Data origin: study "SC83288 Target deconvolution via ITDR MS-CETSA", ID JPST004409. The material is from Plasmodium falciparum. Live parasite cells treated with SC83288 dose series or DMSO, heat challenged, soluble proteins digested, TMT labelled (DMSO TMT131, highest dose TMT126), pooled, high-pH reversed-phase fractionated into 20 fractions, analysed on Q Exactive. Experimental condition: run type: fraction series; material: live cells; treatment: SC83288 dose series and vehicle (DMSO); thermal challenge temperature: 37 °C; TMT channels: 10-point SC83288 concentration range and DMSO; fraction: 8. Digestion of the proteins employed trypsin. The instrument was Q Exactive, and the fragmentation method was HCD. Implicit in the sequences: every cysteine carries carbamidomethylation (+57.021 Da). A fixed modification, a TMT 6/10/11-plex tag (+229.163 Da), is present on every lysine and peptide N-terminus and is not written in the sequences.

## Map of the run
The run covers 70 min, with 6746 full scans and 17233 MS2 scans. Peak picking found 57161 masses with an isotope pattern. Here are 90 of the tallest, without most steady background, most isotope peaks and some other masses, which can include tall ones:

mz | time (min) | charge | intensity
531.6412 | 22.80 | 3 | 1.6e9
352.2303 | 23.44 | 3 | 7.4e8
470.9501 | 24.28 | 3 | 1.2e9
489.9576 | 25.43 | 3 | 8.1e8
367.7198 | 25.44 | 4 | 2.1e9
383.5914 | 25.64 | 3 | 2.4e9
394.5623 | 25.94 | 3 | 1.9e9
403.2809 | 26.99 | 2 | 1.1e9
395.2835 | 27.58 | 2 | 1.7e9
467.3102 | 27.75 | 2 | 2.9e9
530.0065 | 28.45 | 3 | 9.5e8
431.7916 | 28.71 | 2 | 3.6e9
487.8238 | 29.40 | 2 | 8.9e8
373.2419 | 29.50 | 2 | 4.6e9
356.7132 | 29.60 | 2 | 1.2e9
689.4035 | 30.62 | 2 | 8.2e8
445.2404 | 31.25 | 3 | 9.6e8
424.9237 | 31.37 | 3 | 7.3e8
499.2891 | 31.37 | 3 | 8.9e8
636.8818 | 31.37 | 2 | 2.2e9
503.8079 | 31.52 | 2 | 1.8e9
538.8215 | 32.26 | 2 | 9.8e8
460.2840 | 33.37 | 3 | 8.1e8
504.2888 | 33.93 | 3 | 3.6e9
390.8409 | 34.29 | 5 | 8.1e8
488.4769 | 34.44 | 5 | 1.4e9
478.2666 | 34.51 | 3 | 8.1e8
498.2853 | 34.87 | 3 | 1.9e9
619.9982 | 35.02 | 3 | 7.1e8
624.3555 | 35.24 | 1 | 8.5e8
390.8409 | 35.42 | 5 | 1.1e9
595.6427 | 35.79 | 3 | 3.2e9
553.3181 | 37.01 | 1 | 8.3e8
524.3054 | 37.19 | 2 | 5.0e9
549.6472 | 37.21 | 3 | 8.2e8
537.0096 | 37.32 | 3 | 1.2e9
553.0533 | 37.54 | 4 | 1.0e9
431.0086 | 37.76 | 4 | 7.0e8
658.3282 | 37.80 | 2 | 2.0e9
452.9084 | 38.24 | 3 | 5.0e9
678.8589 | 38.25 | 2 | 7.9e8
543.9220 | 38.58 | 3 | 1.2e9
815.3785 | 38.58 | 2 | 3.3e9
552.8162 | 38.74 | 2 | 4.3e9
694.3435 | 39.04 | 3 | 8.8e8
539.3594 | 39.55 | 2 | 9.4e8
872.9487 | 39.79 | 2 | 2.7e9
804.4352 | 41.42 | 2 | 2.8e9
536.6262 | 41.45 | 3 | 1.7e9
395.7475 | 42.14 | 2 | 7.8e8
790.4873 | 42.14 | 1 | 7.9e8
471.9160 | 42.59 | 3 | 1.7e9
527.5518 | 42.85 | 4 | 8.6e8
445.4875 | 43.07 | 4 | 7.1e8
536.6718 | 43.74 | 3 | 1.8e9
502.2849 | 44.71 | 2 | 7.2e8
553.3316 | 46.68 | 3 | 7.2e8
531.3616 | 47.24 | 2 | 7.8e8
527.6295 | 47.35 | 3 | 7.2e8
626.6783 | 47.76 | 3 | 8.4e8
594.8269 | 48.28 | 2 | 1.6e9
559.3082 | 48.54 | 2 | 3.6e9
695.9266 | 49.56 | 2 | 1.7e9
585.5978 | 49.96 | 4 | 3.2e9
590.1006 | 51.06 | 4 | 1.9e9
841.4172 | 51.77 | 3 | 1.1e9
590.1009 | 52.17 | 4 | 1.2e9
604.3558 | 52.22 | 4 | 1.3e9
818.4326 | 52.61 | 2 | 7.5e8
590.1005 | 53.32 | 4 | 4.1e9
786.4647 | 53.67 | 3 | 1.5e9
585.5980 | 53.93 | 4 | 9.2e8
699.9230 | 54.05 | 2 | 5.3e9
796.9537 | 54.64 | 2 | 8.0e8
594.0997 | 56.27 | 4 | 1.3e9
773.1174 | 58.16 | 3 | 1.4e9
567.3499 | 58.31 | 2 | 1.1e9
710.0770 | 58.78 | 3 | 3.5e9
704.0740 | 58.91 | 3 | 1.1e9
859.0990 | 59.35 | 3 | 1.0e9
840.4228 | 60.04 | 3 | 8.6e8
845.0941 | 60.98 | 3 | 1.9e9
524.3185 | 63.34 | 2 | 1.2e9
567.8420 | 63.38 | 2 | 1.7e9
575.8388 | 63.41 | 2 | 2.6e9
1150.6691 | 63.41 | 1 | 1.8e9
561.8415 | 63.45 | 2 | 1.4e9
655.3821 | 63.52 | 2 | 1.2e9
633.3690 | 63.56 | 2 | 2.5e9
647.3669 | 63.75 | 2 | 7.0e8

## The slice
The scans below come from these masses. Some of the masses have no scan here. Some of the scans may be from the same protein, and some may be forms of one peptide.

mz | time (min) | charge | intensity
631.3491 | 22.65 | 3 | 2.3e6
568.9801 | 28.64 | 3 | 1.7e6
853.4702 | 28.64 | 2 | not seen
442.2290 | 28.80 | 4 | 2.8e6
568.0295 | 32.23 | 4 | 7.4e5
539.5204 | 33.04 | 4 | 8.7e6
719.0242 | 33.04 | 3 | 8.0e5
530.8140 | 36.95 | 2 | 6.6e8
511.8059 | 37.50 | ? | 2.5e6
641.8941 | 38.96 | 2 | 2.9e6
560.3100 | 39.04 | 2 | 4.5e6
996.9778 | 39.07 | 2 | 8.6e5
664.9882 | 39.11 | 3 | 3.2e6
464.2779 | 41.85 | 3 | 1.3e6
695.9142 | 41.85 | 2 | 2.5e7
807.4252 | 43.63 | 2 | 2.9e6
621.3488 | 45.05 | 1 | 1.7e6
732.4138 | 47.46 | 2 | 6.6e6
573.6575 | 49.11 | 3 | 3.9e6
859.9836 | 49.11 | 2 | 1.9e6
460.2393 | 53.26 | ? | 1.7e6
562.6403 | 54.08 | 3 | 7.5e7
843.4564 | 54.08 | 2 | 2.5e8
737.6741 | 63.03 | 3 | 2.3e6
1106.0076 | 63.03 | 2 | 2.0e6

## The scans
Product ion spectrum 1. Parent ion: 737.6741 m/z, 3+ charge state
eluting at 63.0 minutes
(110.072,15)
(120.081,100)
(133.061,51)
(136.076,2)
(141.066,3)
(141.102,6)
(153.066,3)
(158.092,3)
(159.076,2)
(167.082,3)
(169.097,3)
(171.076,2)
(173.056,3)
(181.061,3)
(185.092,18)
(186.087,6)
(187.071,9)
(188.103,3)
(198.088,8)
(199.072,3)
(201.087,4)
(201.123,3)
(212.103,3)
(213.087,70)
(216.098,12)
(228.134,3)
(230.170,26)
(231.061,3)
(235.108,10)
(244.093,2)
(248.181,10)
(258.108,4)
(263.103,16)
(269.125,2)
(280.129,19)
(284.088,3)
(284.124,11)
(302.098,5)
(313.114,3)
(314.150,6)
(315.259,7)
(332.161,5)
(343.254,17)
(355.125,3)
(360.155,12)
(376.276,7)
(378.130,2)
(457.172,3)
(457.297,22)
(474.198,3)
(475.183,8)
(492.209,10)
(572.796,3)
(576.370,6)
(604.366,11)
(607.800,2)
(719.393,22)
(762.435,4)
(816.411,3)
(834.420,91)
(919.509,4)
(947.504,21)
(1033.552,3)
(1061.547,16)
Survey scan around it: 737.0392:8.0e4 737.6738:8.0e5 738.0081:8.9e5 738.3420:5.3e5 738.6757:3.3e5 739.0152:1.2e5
Identified fragments: 120.081 [imm(F)]; 834.420 [b5]; 213.087 [internal-PD]; 133.061 [y1]; 230.170 [cleaved tag]; 719.393 [b4]; 457.297 [b2]; 947.504 [b6]; 280.129 [y2]; 185.092 [internal-PD-CO]; 343.254 [b1]; 1061.547 [b7]; 263.103 [y2-NH3]; 216.098 [internal-NT]; 360.155 [internal-PDF]; 284.124 [internal-APD]; 604.366 [b3]; 492.209 [y4]; 187.071 [internal-AD]; 198.088 [internal-NT-H2O]; 475.183 [y4-NH3]; 315.259 [a1]; 576.370 [a3]; 141.102 [internal-AP-CO]; 186.087 [internal-NA]; 302.098 [internal-DGE]; 258.108 [internal-GEA]; 201.087 [internal-EA]; 919.509 [a6]; 169.097 [internal-AP]; 228.134 [internal-LN]; 158.092 [internal-NA-CO]; 284.088 [internal-DGE-H2O]; 173.056 [internal-DG]; 816.411 [b5-H2O]; 474.198 [y4-H2O]; 188.103 [internal-NT-CO]; 231.061 [internal-DD]; 1033.552 [a7]; 159.076 [internal-AD-CO]; 244.093 [internal-ADG]; 378.130 [y3-NH3]
Candidates, best first:
  LNFDDLNTNADGEAPDFN (0.99)
Source protein: Rab GDP dissociation inhibitor (rabGDI, Q26001)

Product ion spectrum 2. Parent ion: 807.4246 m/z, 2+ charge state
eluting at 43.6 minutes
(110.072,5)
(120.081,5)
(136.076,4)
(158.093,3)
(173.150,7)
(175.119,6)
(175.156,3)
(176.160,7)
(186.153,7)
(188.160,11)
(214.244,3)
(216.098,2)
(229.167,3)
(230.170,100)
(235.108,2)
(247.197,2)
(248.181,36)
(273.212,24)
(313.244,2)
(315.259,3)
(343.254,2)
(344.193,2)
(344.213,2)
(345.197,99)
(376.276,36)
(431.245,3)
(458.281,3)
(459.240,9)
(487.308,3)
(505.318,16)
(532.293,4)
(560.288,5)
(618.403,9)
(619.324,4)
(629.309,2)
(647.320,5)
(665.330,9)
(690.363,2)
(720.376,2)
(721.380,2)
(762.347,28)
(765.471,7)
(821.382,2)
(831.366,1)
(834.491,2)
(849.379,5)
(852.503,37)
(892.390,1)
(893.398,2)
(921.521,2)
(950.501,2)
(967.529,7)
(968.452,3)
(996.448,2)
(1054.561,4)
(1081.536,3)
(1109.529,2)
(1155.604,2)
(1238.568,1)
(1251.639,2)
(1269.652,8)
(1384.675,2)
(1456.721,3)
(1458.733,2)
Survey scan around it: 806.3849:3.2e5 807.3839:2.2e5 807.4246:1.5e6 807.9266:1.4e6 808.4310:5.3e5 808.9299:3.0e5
Identified fragments: 230.170 [cleaved tag]; 345.197 [b1]; 852.503 [y5]; 376.276 [y1]; 762.347 [b5]; 505.318 [y2]; 618.403 [y3]; 459.240 [b2]; 1269.652 [y9]; 967.529 [y6]; 765.471 [y4]; 849.379 [b6]; 647.320 [b4]; 120.081 [imm(F)]; 560.288 [b3]; 1054.561 [y7]; 619.324 [a4]; 532.293 [a3]; 968.452 [a7]; 431.245 [a2]; 1081.536 [a8]; 487.308 [y2-H2O]; 996.448 [b7]; 834.491 [y5-H2O]; 235.108 [internal-SF]; 629.309 [b4-H2O]; 216.098 [internal-NT]; 821.382 [a6]; 950.501 [y6-NH3]; 1155.604 [y8]; 1251.639 [y9-H2O]; 1109.529 [b8]; 831.366 [b6-H2O]; 1238.568 [b9]
Candidates, best first:
  N(+0.98)NTSN(+0.98)SFLEK (0.99)
Source protein: Rhoptry-associated membrane antigen (C4N8C8)

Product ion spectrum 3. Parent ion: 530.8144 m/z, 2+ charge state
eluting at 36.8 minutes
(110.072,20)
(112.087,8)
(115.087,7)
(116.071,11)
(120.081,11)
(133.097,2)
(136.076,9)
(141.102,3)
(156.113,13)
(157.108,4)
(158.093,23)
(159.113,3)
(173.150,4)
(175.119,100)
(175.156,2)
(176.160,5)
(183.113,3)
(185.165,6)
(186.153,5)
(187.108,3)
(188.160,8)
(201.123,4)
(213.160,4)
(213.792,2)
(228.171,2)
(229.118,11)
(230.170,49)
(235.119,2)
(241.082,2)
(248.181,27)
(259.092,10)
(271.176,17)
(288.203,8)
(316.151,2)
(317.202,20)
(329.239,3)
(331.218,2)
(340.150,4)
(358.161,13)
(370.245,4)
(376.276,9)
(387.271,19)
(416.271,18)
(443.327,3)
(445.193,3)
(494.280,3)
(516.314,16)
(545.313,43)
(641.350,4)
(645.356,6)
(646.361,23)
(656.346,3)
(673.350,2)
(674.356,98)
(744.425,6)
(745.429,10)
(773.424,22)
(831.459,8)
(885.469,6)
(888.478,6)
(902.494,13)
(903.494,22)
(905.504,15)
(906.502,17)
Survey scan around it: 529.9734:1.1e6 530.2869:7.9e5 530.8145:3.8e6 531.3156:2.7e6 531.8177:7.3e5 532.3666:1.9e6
Identified fragments: 175.119 [y1]; 674.356 [b4]; 230.170 [cleaved tag]; 545.313 [b3]; 158.093 [y1-NH3]; 646.361 [a4]; 773.424 [b5]; 317.202 [b1]; 387.271 [y3]; 416.271 [b2]; 271.176 [y2-NH3]; 516.314 [y4]; 358.161 [internal-VEE]; 229.118 [internal-VE]; 745.429 [a5]; 259.092 [internal-EE]; 112.087 [imm(R-NH3)]; 288.203 [y2]; 645.356 [y5]; 744.425 [y6]; 185.165 [internal-VL-CO]; 213.160 [internal-VL]; 340.150 [internal-VEE-H2O]; 201.123 [internal-VE-CO]; 157.108 [y1-H2O]; 370.245 [y3-NH3]; 656.346 [b4-H2O]; 241.082 [internal-EE-H2O]
Candidates, best first:
  SVEEVLR (0.99)
Source protein: 2-Cys peroxiredoxin (tpx1, Q9N699)

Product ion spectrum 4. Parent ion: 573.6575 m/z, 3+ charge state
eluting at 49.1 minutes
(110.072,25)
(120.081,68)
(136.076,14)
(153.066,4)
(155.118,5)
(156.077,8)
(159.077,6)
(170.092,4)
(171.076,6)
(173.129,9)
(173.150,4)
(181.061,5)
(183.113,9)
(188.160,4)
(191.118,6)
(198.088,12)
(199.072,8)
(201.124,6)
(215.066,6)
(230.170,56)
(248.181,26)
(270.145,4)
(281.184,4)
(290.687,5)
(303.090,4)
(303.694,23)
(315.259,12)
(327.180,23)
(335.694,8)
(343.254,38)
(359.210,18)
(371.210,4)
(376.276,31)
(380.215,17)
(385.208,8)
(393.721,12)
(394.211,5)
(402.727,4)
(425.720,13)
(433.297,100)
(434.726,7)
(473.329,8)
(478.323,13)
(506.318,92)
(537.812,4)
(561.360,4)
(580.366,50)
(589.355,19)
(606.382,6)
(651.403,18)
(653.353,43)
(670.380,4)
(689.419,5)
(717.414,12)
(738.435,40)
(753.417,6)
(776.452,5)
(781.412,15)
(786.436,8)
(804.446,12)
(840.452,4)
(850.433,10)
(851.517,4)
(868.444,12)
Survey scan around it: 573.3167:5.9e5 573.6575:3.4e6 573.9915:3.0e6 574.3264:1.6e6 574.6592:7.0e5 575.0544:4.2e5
Identified fragments: 433.297 [y2]; 506.318 [b2]; 120.081 [imm(F)]; 230.170 [cleaved tag]; 580.366 [y3]; 653.353 [b3]; 738.435 [y5]; 343.254 [b1]; 376.276 [y1]; 589.355 [b3-CH4SO]; 651.403 [y4]; 781.412 [b4]; 136.076 [imm(Y)]; 478.323 [a2]; 868.444 [b5]; 315.259 [a1]; 804.446 [b5-CH4SO]; 717.414 [b4-CH4SO]; 850.433 [b5-H2O]; 173.129 [internal-SI-CO]; 183.113 [internal-SI-H2O]; 201.124 [internal-SI]; 753.417 [a4]; 159.077 [internal-SA]; 290.687 [y3++]; 840.452 [a5]; 851.517 [y6]
Candidates, best first:
  LYM(+15.99)QSISAFGK (0.99)
Source protein: Rab GDP dissociation inhibitor (rabGDI, Q26001)

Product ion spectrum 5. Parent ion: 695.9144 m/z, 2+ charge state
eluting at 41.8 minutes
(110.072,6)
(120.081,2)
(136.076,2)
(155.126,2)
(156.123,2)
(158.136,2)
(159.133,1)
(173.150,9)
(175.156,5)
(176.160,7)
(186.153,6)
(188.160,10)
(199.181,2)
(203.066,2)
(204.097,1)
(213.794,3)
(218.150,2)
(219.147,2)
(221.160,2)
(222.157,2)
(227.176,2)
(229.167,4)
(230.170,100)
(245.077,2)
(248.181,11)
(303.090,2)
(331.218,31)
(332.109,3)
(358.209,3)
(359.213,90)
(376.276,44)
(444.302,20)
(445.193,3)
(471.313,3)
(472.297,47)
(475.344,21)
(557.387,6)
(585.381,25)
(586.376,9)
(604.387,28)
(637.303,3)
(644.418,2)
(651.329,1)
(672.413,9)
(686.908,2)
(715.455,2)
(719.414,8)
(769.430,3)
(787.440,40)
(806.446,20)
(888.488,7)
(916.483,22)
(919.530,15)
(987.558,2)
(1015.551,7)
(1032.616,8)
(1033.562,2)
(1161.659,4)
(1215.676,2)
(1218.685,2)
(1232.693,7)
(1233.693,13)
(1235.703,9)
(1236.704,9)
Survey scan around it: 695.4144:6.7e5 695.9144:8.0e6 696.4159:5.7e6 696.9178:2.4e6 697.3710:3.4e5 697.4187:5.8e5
Identified fragments: 230.170 [cleaved tag]; 359.213 [b1]; 472.297 [b2]; 376.276 [y1]; 787.440 [b5]; 331.218 [a1]; 604.387 [y3]; 585.381 [b3]; 916.483 [b6]; 475.344 [y2]; 806.446 [y5]; 444.302 [a2]; 919.530 [y6]; 672.413 [b4]; 586.376 [y3-H2O]; 719.414 [y4]; 1032.616 [y7]; 888.488 [a6]; 1015.551 [b7]; 557.387 [a3]; 769.430 [b5-H2O]; 332.109 [internal-SDE]; 445.193 [internal-LSDE]; 199.181 [internal-IL-CO]; 987.558 [a7]; 686.908 [parent-H2O++]; 227.176 [internal-IL]; 644.418 [a4]; 203.066 [internal-SD]; 245.077 [internal-DE]
Candidates, best first:
  EILSDEVK (0.99)
Source protein: Pyridoxal 5'-phosphate synthase subunit PDX2 (PDX2, Q8IIK4)

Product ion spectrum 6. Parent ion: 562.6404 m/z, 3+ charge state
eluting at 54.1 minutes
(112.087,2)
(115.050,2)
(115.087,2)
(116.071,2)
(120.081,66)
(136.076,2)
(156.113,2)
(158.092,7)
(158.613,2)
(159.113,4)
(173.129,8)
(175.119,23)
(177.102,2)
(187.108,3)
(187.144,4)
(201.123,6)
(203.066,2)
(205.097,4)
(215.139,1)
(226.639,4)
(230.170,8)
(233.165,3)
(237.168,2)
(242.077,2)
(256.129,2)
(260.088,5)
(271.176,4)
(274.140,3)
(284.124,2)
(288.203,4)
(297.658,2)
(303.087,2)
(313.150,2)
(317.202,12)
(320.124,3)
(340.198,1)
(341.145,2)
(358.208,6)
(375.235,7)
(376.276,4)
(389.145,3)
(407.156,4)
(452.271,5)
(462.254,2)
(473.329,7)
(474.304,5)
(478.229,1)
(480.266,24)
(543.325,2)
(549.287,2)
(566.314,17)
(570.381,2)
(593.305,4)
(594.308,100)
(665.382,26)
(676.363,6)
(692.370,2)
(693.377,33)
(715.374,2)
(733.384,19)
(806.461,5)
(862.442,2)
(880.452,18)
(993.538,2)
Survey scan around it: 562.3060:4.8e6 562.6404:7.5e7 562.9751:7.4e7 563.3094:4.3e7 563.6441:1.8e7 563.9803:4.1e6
Identified fragments: 594.308 [b3]; 120.081 [imm(F)]; 693.377 [b4]; 665.382 [a4]; 480.266 [b2]; 175.119 [y1]; 733.384 [y7]; 880.452 [y8]; 566.314 [a3]; 317.202 [b1]; 230.170 [cleaved tag]; 173.129 [internal-SL-CO]; 158.092 [y1-NH3]; 375.235 [y3]; 358.208 [y3-NH3]; 676.363 [y6]; 201.123 [internal-SL]; 806.461 [b5]; 452.271 [a2]; 474.304 [y4]; 260.088 [internal-GDS]; 271.176 [y2-NH3]; 205.097 [internal-FG]; 159.113 [internal-SV-CO]; 407.156 [internal-FGDS]; 288.203 [y2]; 320.124 [internal-FGD]; 187.108 [internal-SV]; 274.140 [internal-SVS]; 177.102 [internal-FG-CO]; 242.077 [internal-GDS-H2O]; 203.066 [internal-DS]; 136.076 [imm(Y)]; 862.442 [y8-H2O]; 543.325 [y5-H2O]; 715.374 [y7-H2O]; 112.087 [imm(R-NH3)]; 462.254 [b2-H2O]; 256.129 [internal-SVS-H2O]; 993.538 [y9]
Candidates, best first:
  SYNVLFGDSVSLR (0.99)
Source protein: 2-Cys peroxiredoxin (tpx1, Q9N699)

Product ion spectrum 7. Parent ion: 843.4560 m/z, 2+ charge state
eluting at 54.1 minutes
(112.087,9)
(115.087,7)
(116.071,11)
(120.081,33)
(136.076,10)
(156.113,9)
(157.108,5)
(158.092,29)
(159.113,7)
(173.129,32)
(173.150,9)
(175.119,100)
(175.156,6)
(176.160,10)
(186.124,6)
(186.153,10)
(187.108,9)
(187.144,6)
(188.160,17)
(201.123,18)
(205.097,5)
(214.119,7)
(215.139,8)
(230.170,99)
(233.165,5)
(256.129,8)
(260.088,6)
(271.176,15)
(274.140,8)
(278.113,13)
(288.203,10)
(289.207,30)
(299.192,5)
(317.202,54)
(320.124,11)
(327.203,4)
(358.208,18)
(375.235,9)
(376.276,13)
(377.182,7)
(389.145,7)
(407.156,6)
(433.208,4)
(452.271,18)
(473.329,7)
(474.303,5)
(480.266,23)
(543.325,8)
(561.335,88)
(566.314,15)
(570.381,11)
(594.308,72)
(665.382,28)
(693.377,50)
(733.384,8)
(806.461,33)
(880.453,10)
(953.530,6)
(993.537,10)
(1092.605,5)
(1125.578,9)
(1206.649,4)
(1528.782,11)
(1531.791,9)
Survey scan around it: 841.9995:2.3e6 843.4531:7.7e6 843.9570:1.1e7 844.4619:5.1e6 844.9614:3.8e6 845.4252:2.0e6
Same neutral mass as scan 6, in a different charge state and at about the same time. Shared peaks include scan 6's b5, y1, y2, y3, y4, y7, y8 and y9.
Identified fragments: 175.119 [y1]; 230.170 [cleaved tag]; 561.335 [y5]; 594.308 [b3]; 317.202 [b1]; 693.377 [b4]; 806.461 [b5]; 120.081 [imm(F)]; 173.129 [internal-SL-CO]; 289.207 [a1]; 158.092 [y1-NH3]; 665.382 [a4]; 480.266 [b2]; 452.271 [a2]; 358.208 [y3-NH3]; 201.123 [internal-SL]; 566.314 [a3]; 271.176 [y2-NH3]; 278.113 [internal-YN]; 320.124 [internal-FGD]; 288.203 [y2]; 880.453 [y8]; 993.537 [y9]; 136.076 [imm(Y)]; 375.235 [y3]; 187.108 [internal-SV]; 112.087 [imm(R-NH3)]; 1125.578 [b8]; 256.129 [internal-SVS-H2O]; 274.140 [internal-SVS]; 543.325 [y5-H2O]; 733.384 [y7]; 159.113 [internal-SV-CO]; 377.182 [internal-YNV]; 214.119 [internal-NV]; 407.156 [internal-FGDS]; 260.088 [internal-GDS]; 186.124 [internal-NV-CO]; 953.530 [b6]; 474.303 [y4]; 205.097 [internal-FG]; 157.108 [y1-H2O]; 1092.605 [y10]; 327.203 [internal-NVL]; 1206.649 [y11]; 433.208 [internal-LFGD]
Candidates, best first:
  SYNVLFGDSVSLR (0.99)
Source protein: 2-Cys peroxiredoxin (tpx1, Q9N699)

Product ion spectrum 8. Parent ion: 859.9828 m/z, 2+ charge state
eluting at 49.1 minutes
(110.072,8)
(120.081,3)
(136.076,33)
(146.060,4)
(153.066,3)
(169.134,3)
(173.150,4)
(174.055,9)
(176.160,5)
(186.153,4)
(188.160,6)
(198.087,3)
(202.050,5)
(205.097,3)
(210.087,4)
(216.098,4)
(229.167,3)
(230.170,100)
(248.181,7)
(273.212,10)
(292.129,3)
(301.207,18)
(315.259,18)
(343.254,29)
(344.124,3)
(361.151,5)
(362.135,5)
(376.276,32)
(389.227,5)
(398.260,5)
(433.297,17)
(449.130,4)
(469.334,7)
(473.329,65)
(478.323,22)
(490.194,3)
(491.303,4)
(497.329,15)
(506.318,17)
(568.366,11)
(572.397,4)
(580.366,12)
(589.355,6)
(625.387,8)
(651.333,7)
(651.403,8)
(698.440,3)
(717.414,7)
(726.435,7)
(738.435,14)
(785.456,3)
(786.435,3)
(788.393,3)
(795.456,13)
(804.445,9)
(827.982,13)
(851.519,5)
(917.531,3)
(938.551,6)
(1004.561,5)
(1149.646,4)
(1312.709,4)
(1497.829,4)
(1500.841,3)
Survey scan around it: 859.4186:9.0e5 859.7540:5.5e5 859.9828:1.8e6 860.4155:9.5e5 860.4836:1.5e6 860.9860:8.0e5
The same neutral mass as scan 4, at another charge and at about the same time. Shared peaks include that scan's b1, b2, y1, y2, y3, y4, y5 and y6.
Identified fragments: 230.170 [cleaved tag]; 136.076 [imm(Y)]; 376.276 [y1]; 343.254 [b1]; 478.323 [a2]; 315.259 [a1]; 433.297 [y2]; 506.318 [b2]; 738.435 [y5]; 827.982 [parent-CH4SO++]; 580.366 [y3]; 804.445 [b5-CH4SO]; 651.403 [y4]; 717.414 [b4-CH4SO]; 589.355 [b3-CH4SO]; 938.551 [y7]; 851.519 [y6]; 1004.561 [b7-CH4SO]; 1312.709 [y10-CH4SO]; 1149.646 [y9-CH4SO]; 120.081 [imm(F)]; 917.531 [b6-CH4SO]
Candidates, best first:
  LYM(+15.99)QSISAFGK (0.99)
Source protein: Rab GDP dissociation inhibitor (rabGDI, Q26001)

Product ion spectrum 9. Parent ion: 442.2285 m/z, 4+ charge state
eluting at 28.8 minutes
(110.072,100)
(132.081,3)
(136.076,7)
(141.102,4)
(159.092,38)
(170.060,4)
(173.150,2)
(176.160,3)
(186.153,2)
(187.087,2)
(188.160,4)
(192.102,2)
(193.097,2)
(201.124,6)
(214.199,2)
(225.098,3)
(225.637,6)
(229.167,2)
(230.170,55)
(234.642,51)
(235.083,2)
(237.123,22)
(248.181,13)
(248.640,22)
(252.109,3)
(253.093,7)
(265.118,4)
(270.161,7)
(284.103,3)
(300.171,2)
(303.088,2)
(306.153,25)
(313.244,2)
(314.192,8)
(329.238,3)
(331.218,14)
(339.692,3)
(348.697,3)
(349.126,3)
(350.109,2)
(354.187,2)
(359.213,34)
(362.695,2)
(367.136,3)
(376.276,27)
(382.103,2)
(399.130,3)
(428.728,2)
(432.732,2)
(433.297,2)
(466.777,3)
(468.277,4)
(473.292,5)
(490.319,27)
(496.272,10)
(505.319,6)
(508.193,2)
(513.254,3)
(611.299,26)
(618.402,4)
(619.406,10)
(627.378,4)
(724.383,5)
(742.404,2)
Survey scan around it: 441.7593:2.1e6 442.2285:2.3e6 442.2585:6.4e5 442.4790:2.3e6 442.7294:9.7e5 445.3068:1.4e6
Identified fragments: 110.072 [imm(H)]; 230.170 [cleaved tag]; 159.092 [imm(W)]; 359.213 [b1]; 376.276 [y1]; 490.319 [y2]; 611.299 [b3]; 306.153 [b3++]; 248.640 [b2++]; 331.218 [a1]; 496.272 [b2]; 314.192 [y3++]; 253.093 [internal-HD]; 473.292 [y2-NH3]; 724.383 [b4]; 627.378 [y3]; 468.277 [a2]; 252.109 [internal-HN]; 225.098 [internal-HD-CO]; 513.254 [y6-NH3++]; 367.136 [internal-NDH]; 428.728 [y5++]; 742.404 [y4]; 362.695 [b4++]; 300.171 [internal-LW]
Candidates, best first:
  EHDLWNDHNK (0.90)
Source protein: Lysine-rich membrane-associated PHISTb protein (PF3D7_0532400, Q8I3F0)

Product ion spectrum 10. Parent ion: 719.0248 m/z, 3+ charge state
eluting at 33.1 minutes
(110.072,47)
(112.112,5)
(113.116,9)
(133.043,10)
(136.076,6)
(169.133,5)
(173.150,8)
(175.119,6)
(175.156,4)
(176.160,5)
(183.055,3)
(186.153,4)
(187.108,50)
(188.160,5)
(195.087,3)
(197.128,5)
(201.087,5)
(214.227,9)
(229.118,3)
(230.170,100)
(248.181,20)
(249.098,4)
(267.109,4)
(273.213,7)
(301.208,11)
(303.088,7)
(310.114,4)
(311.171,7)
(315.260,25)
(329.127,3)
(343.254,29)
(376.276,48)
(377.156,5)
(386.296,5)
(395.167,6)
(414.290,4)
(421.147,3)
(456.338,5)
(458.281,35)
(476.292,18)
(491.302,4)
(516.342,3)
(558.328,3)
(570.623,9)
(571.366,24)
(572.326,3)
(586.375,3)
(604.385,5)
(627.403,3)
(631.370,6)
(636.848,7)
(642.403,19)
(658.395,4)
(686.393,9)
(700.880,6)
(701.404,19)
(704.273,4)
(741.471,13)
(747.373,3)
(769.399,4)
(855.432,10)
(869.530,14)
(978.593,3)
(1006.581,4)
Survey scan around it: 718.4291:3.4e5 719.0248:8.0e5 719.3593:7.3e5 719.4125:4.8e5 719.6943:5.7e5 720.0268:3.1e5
Identified fragments: 230.170 [cleaved tag]; 187.108 [y2]; 110.072 [imm(H)]; 343.254 [b1]; 315.260 [a1]; 571.366 [b3]; 642.403 [b4]; 869.530 [b6]; 741.471 [b5]; 133.043 [imm(C(cam))]; 855.432 [b13++]; 636.848 [b9++]; 700.880 [b10++]; 395.167 [internal-HEQ]; 377.156 [internal-HEQ-H2O]; 456.338 [b2]; 310.114 [internal-HGD]; 1006.581 [b7]; 572.326 [b8++]; 329.127 [y3-H2O]; 978.593 [a7]
Candidates, best first:
  IIDAVQHHEQHGDVCPA (0.99)
Source protein: 2-Cys peroxiredoxin (tpx1, Q9N699)

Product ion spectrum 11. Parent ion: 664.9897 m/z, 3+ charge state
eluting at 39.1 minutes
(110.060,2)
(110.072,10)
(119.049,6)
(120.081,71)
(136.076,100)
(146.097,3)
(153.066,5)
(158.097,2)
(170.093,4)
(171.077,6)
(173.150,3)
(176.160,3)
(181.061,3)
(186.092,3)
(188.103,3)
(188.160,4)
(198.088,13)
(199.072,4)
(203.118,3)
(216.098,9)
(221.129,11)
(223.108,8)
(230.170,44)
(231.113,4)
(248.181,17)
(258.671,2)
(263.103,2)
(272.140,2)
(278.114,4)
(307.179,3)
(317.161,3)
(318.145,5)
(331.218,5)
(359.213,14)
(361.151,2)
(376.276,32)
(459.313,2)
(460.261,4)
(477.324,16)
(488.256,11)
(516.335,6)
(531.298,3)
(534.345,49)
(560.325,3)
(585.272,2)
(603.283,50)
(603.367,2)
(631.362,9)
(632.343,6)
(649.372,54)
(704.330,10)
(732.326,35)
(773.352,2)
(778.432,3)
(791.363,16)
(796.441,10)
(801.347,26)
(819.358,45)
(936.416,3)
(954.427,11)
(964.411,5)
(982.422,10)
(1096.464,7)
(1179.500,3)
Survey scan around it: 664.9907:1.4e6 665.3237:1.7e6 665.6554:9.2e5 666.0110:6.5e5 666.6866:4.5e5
Identified fragments: 136.076 [imm(Y)]; 120.081 [imm(F)]; 649.372 [y4]; 603.283 [b3]; 534.345 [y3]; 819.358 [b5]; 230.170 [cleaved tag]; 732.326 [b4]; 376.276 [y1]; 801.347 [b5-H2O]; 477.324 [y2]; 791.363 [a5]; 359.213 [b1]; 198.088 [internal-NT-H2O]; 954.427 [a6]; 488.256 [b2]; 796.441 [y5]; 982.422 [b6]; 704.330 [a4]; 631.362 [y4-H2O]; 216.098 [internal-NT]; 1096.464 [b7]; 632.343 [y4-NH3]; 516.335 [y3-H2O]; 331.218 [a1]; 964.411 [b6-H2O]; 278.114 [internal-YN]; 460.261 [a2]; 188.103 [internal-NT-CO]; 1179.500 [b8-H2O]; 778.432 [y5-H2O]; 585.272 [b3-H2O]; 263.103 [internal-FN(+0.98)]; 459.313 [y2-H2O]; 258.671 [y3-H2O++]
Candidates, best first:
  EQ(+0.98)DESYNTFN(+0.98)GTK (0.99)
Source protein: Rhoptry-associated membrane antigen (C4N8C8)

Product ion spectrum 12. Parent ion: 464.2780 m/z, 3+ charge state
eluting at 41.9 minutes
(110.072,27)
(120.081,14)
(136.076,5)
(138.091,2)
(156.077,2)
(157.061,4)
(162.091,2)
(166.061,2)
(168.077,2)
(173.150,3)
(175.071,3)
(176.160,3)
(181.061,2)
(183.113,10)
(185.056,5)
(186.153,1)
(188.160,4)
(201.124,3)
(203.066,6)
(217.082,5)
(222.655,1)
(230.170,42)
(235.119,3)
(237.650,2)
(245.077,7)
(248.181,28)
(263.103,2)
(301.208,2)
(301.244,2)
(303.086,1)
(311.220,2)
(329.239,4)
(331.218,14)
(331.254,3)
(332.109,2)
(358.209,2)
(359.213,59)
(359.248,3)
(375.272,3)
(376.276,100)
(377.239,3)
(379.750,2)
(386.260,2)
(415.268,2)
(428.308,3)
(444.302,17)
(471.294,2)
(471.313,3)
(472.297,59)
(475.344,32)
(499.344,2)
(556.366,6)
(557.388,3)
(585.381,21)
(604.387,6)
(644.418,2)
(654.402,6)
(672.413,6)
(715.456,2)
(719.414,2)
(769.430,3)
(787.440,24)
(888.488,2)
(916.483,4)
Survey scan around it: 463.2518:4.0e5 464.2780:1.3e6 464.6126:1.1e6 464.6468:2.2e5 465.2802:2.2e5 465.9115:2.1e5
The same neutral mass as scan 5, in a different charge state and at about the same time. The peaks in common include scan 5's b3, b4, b5, b6, y1, y2, y3 and y4.
Identified fragments: 376.276 [y1]; 359.213 [b1]; 472.297 [b2]; 230.170 [cleaved tag]; 475.344 [y2]; 787.440 [b5]; 585.381 [b3]; 444.302 [a2]; 331.218 [a1]; 183.113 [internal-LS-H2O]; 245.077 [internal-DE]; 604.387 [y3]; 203.066 [internal-SD]; 654.402 [b4-H2O]; 672.413 [b4]; 217.082 [internal-DE-CO]; 185.056 [internal-SD-H2O]; 916.483 [b6]; 557.388 [a3]; 201.124 [internal-LS]; 359.248 [y1-NH3]; 175.071 [internal-SD-CO]; 769.430 [b5-H2O]; 888.488 [a6]; 719.414 [y4]; 332.109 [internal-SDE]; 644.418 [a4]
Candidates, best first:
  EILSDEVK (0.99)
Source protein: Pyridoxal 5'-phosphate synthase subunit PDX2 (PDX2, Q8IIK4)

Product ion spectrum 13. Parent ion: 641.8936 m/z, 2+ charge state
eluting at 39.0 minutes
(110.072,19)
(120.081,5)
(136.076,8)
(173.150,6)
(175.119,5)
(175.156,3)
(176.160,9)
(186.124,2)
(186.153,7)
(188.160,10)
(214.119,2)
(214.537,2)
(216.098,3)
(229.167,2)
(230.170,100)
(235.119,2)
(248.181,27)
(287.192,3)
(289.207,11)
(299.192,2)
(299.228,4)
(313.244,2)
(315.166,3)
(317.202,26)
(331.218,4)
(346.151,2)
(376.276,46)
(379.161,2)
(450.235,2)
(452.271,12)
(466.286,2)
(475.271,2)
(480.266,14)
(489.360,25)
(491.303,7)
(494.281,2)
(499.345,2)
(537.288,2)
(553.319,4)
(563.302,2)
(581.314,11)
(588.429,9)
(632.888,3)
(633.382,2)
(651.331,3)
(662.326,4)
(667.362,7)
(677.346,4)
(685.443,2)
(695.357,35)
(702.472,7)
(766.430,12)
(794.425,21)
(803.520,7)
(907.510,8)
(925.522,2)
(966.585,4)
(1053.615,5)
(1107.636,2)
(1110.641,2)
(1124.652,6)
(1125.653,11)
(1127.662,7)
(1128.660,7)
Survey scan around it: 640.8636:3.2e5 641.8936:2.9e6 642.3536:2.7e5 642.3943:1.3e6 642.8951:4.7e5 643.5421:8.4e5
Identified fragments: 230.170 [cleaved tag]; 376.276 [y1]; 695.357 [b4]; 317.202 [b1]; 489.360 [y2]; 794.425 [b5]; 480.266 [b2]; 766.430 [a5]; 452.271 [a2]; 581.314 [b3]; 289.207 [a1]; 588.429 [y3]; 136.076 [imm(Y)]; 907.510 [b6]; 702.472 [y4]; 667.362 [a4]; 803.520 [y5]; 553.319 [a3]; 677.346 [b4-H2O]; 966.585 [y6]; 315.166 [internal-TNV]; 216.098 [internal-TN]; 632.888 [parent-H2O++]; 563.302 [b3-H2O]; 186.124 [internal-NV-CO]; 379.161 [internal-YTN]; 214.119 [internal-NV]; 633.382 [parent-NH3++]; 685.443 [y4-NH3]
Candidates, best first:
  SYTNVLK (0.90)
Source protein: Apical rhoptry neck protein (PF3D7_0511600, Q8I3Z0)

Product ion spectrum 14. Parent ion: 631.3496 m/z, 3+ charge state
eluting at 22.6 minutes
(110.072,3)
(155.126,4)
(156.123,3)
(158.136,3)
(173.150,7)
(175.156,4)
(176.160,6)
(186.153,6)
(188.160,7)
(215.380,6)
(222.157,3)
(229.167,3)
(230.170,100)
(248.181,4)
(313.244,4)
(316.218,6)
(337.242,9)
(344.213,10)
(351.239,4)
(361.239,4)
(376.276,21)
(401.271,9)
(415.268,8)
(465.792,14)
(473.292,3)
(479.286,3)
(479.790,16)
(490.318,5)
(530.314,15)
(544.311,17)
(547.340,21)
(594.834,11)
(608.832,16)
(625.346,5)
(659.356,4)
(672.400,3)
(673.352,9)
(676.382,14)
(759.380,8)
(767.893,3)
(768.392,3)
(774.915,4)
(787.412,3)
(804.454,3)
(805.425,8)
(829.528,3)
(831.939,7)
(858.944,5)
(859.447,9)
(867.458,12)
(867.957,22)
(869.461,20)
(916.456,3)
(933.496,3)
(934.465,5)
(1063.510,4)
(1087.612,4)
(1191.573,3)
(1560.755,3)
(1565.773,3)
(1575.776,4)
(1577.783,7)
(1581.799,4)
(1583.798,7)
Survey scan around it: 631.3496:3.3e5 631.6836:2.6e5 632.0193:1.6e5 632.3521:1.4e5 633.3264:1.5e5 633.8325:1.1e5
Identified fragments: 230.170 [cleaved tag]; 547.340 [y3]; 376.276 [y1]; 544.311 [b5++]; 608.832 [b6++]; 479.790 [b4++]; 530.314 [y3-NH3]; 676.382 [y4]; 344.213 [b1]; 673.352 [b7++]; 805.425 [y5]; 415.268 [b3++]; 316.218 [a1]; 490.318 [y2]; 934.465 [y6]; 625.346 [parent-H2O+++]; 774.915 [y9++]; 659.356 [y4-NH3]; 1063.510 [y7]; 1087.612 [b5]; 351.239 [b2++]; 1191.573 [y8]; 787.412 [y5-H2O]; 473.292 [y2-NH3]; 916.456 [y6-H2O]; 829.528 [b3]
Candidates, best first:
  NKQEEEEGNK (0.99)
Source protein: DNA-directed RNA polymerase II subunit RPB9, putative (PF3D7_0110400, Q8I241)

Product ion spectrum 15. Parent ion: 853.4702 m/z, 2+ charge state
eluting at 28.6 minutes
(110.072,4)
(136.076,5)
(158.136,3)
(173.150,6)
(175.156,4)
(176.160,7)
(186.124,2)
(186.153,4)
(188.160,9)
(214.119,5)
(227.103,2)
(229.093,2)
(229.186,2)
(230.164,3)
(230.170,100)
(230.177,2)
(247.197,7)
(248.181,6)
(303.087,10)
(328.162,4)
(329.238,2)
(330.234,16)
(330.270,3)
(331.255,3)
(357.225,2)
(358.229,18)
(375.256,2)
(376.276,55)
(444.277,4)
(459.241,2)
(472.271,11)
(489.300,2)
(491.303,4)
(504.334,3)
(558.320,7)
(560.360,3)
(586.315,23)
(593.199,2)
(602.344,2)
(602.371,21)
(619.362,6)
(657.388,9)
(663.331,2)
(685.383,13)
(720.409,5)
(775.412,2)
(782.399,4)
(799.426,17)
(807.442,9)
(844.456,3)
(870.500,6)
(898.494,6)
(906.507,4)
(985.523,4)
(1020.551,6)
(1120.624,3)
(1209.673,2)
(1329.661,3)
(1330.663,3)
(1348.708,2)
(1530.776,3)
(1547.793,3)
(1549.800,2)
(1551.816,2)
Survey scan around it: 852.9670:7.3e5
Identified fragments: 230.170 [cleaved tag]; 376.276 [y1]; 586.315 [b3]; 358.229 [b1]; 799.426 [b5]; 330.234 [a1]; 685.383 [b4]; 472.271 [b2]; 657.388 [a4]; 807.442 [y5]; 558.320 [a3]; 898.494 [b6]; 870.500 [a6]; 1020.551 [y7]; 619.362 [y3]; 720.409 [y4]; 214.119 [internal-NV]; 906.507 [y6]; 491.303 [y2]; 782.399 [b5-NH3]; 328.162 [internal-NNV]; 985.523 [b7]; 444.277 [a2]; 844.456 [parent-NH3++]; 1330.663 [b10 isotope]; 1329.661 [b10]; 229.093 [internal-NN]; 186.124 [internal-NV-CO]
Candidates, best first:
  QNNVNVSTQDK picked at isotope +1 (0.99)
Source protein: Protein transport protein SEC7, putative (PF3D7_1442900, Q8IL42)

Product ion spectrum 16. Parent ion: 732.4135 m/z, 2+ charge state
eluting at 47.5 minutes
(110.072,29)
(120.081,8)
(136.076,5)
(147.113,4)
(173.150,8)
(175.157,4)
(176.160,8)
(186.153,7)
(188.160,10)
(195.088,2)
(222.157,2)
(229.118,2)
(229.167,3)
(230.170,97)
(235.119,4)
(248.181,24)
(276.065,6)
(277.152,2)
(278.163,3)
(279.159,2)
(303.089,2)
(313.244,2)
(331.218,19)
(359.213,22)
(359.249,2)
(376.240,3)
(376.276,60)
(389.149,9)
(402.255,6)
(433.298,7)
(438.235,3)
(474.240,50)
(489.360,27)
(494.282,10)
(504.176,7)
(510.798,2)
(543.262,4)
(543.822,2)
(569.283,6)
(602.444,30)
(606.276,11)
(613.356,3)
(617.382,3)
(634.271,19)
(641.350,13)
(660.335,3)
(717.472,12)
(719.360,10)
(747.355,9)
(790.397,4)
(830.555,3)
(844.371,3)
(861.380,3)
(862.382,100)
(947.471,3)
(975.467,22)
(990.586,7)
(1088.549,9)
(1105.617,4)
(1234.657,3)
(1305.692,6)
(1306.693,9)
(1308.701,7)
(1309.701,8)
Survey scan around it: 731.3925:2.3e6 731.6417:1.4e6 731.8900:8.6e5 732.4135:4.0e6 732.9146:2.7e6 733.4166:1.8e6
Identified fragments: 862.382 [b5]; 230.170 [cleaved tag]; 376.276 [y1]; 474.240 [b2]; 602.444 [y3]; 489.360 [y2]; 975.467 [b6]; 359.213 [b1]; 331.218 [a1]; 634.271 [b3]; 717.472 [y4]; 606.276 [a3]; 719.360 [a4]; 747.355 [b4]; 389.149 [internal-DCL]; 1088.549 [b7]; 504.176 [internal-DCLD]; 990.586 [y6]; 276.065 [internal-DC]; 1105.617 [y7]; 947.471 [a6]; 844.371 [b5-H2O]; 830.555 [y5]; 359.249 [y1-NH3]; 229.118 [internal-LD]
Candidates, best first:
  EDCLDIIK (0.99)
Source protein: Serine/threonine-protein phosphatase (PF3D7_0802800, Q8IAM8)

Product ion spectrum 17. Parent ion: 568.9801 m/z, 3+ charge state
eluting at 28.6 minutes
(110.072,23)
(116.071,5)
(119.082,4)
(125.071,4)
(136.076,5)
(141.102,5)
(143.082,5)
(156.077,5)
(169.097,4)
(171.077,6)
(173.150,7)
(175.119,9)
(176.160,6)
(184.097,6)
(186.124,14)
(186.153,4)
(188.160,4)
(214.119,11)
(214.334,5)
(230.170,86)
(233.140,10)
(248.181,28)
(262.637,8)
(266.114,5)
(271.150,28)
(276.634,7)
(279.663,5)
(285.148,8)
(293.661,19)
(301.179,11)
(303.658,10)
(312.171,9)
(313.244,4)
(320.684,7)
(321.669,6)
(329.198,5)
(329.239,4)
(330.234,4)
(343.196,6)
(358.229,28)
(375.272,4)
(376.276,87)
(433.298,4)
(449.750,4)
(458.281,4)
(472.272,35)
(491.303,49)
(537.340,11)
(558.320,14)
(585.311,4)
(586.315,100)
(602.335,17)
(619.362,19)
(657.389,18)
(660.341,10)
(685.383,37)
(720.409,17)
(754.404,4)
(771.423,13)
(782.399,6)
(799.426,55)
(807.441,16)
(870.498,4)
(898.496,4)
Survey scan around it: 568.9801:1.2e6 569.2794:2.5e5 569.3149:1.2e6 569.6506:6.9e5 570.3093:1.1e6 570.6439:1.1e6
Identified fragments: 586.315 [b3]; 376.276 [y1]; 230.170 [cleaved tag]; 799.426 [b5]; 491.303 [y2]; 685.383 [b4]; 472.272 [b2]; 358.229 [b1]; 619.362 [y3]; 657.389 [a4]; 720.409 [y4]; 602.335 [y3-NH3]; 807.441 [y5]; 186.124 [internal-NV-CO]; 558.320 [a3]; 301.179 [y3-H2O++]; 214.119 [internal-NV]; 782.399 [b5-NH3]; 330.234 [a1]; 870.498 [a6]; 898.496 [b6]
Candidates, best first:
  QNNVNVSTQDK (0.99)
Source protein: Protein transport protein SEC7, putative (PF3D7_1442900, Q8IL42)

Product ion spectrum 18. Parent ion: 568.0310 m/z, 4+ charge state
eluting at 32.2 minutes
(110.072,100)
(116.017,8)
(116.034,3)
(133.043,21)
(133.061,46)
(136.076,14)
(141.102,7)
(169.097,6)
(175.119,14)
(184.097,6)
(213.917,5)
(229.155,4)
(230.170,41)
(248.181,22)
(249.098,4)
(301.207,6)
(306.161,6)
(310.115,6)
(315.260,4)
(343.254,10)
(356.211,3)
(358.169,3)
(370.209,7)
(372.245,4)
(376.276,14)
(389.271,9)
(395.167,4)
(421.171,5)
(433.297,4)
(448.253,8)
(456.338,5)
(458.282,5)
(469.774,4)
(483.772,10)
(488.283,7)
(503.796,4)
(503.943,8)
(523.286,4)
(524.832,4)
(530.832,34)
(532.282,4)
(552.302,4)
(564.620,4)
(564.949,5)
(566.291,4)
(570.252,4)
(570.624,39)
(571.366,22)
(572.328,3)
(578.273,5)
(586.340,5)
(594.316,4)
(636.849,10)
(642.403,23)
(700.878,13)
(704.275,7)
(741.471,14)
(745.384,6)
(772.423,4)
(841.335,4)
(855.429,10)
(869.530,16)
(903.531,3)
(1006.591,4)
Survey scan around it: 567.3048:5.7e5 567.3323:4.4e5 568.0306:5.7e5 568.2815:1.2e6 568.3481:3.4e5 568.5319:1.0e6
Compared with scan 10, this peptide measures about 114.04 Da heavier. The peaks in common include that scan's b4, b5, b6, b7, b8++, b9++, b10++ and b13++.
Identified fragments: 110.072 [imm(H)]; 133.061 [y1]; 230.170 [cleaved tag]; 570.624 [b13+++]; 642.403 [b4]; 571.366 [b3]; 133.043 [imm(C(cam))]; 869.530 [b6]; 741.471 [b5]; 700.878 [b10++]; 343.254 [b1]; 636.849 [b9++]; 855.429 [b13++]; 141.102 [internal-PA-CO]; 169.097 [internal-PA]; 310.115 [internal-HGD]; 456.338 [b2]; 1006.591 [b7]; 315.260 [a1]; 503.796 [b7++]; 532.282 [b12+++]; 395.167 [internal-HEQ]; 116.034 [y1-NH3]; 572.328 [b8++]
Candidates, best first:
  IIDAVQHHEQHGDVCPAN (0.99)
Source protein: 2-Cys peroxiredoxin (tpx1, Q9N699)

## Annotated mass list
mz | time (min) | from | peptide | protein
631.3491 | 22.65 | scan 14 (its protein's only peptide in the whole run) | NKQEEEEGNK | DNA-directed RNA polymerase II subunit RPB9, putative (Q8I241) (rests on one peptide)
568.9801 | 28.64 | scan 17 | QNNVNVSTQDK | Protein transport protein SEC7, putative (Q8IL42)
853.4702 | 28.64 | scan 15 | QNNVNVSTQDK picked at isotope +1 | Protein transport protein SEC7, putative (Q8IL42)
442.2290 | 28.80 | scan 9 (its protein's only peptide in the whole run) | EHDLWNDHNK | Lysine-rich membrane-associated PHISTb protein (Q8I3F0) (rests on one peptide)
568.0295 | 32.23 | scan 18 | IIDAVQHHEQHGDVCPAN | tpx1
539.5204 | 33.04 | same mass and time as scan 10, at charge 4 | IIDAVQHHEQHGDVCPA | tpx1
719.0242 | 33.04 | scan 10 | IIDAVQHHEQHGDVCPA | tpx1
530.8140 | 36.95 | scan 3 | SVEEVLR | tpx1
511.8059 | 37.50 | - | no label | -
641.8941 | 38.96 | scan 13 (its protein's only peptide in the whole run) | SYTNVLK | Apical rhoptry neck protein (Q8I3Z0) (rests on one peptide)
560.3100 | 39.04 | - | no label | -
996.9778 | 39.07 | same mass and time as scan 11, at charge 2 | EQ(+0.98)DESYNTFN(+0.98)GTK | Rhoptry-associated membrane antigen (C4N8C8)
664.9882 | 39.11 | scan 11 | EQ(+0.98)DESYNTFN(+0.98)GTK | Rhoptry-associated membrane antigen (C4N8C8)
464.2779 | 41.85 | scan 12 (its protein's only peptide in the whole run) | EILSDEVK | PDX2 (rests on one peptide)
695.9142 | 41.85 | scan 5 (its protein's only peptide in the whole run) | EILSDEVK | PDX2 (rests on one peptide)
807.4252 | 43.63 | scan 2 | N(+0.98)NTSN(+0.98)SFLEK | Rhoptry-associated membrane antigen (C4N8C8)
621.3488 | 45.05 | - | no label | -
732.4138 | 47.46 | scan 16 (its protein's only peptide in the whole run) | EDCLDIIK | Serine/threonine-protein phosphatase (Q8IAM8) (rests on one peptide)
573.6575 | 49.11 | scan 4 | LYM(+15.99)QSISAFGK | rabGDI
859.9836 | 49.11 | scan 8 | LYM(+15.99)QSISAFGK | rabGDI
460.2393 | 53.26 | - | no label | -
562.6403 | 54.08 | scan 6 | SYNVLFGDSVSLR | tpx1
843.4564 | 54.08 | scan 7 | SYNVLFGDSVSLR | tpx1
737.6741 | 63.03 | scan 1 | LNFDDLNTNADGEAPDFN | rabGDI
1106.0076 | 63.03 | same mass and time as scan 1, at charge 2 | LNFDDLNTNADGEAPDFN | rabGDI

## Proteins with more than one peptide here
- Scans 1, 4 and 8: 2 peptides of Rab GDP dissociation inhibitor (rabGDI, Q26001). These scans cover residues 219-229 and 442-459 of its 459 residues.
- Scans 2 and 11: 2 peptides of Rhoptry-associated membrane antigen (C4N8C8). These scans cover residues 361-373 and 375-384 of its 772 residues.
- Scans 3, 6, 7, 10 and 18: 4 peptides of 2-Cys peroxiredoxin (tpx1, Q9N699). These scans cover residues 113-125 and 149-173 of its 195 residues.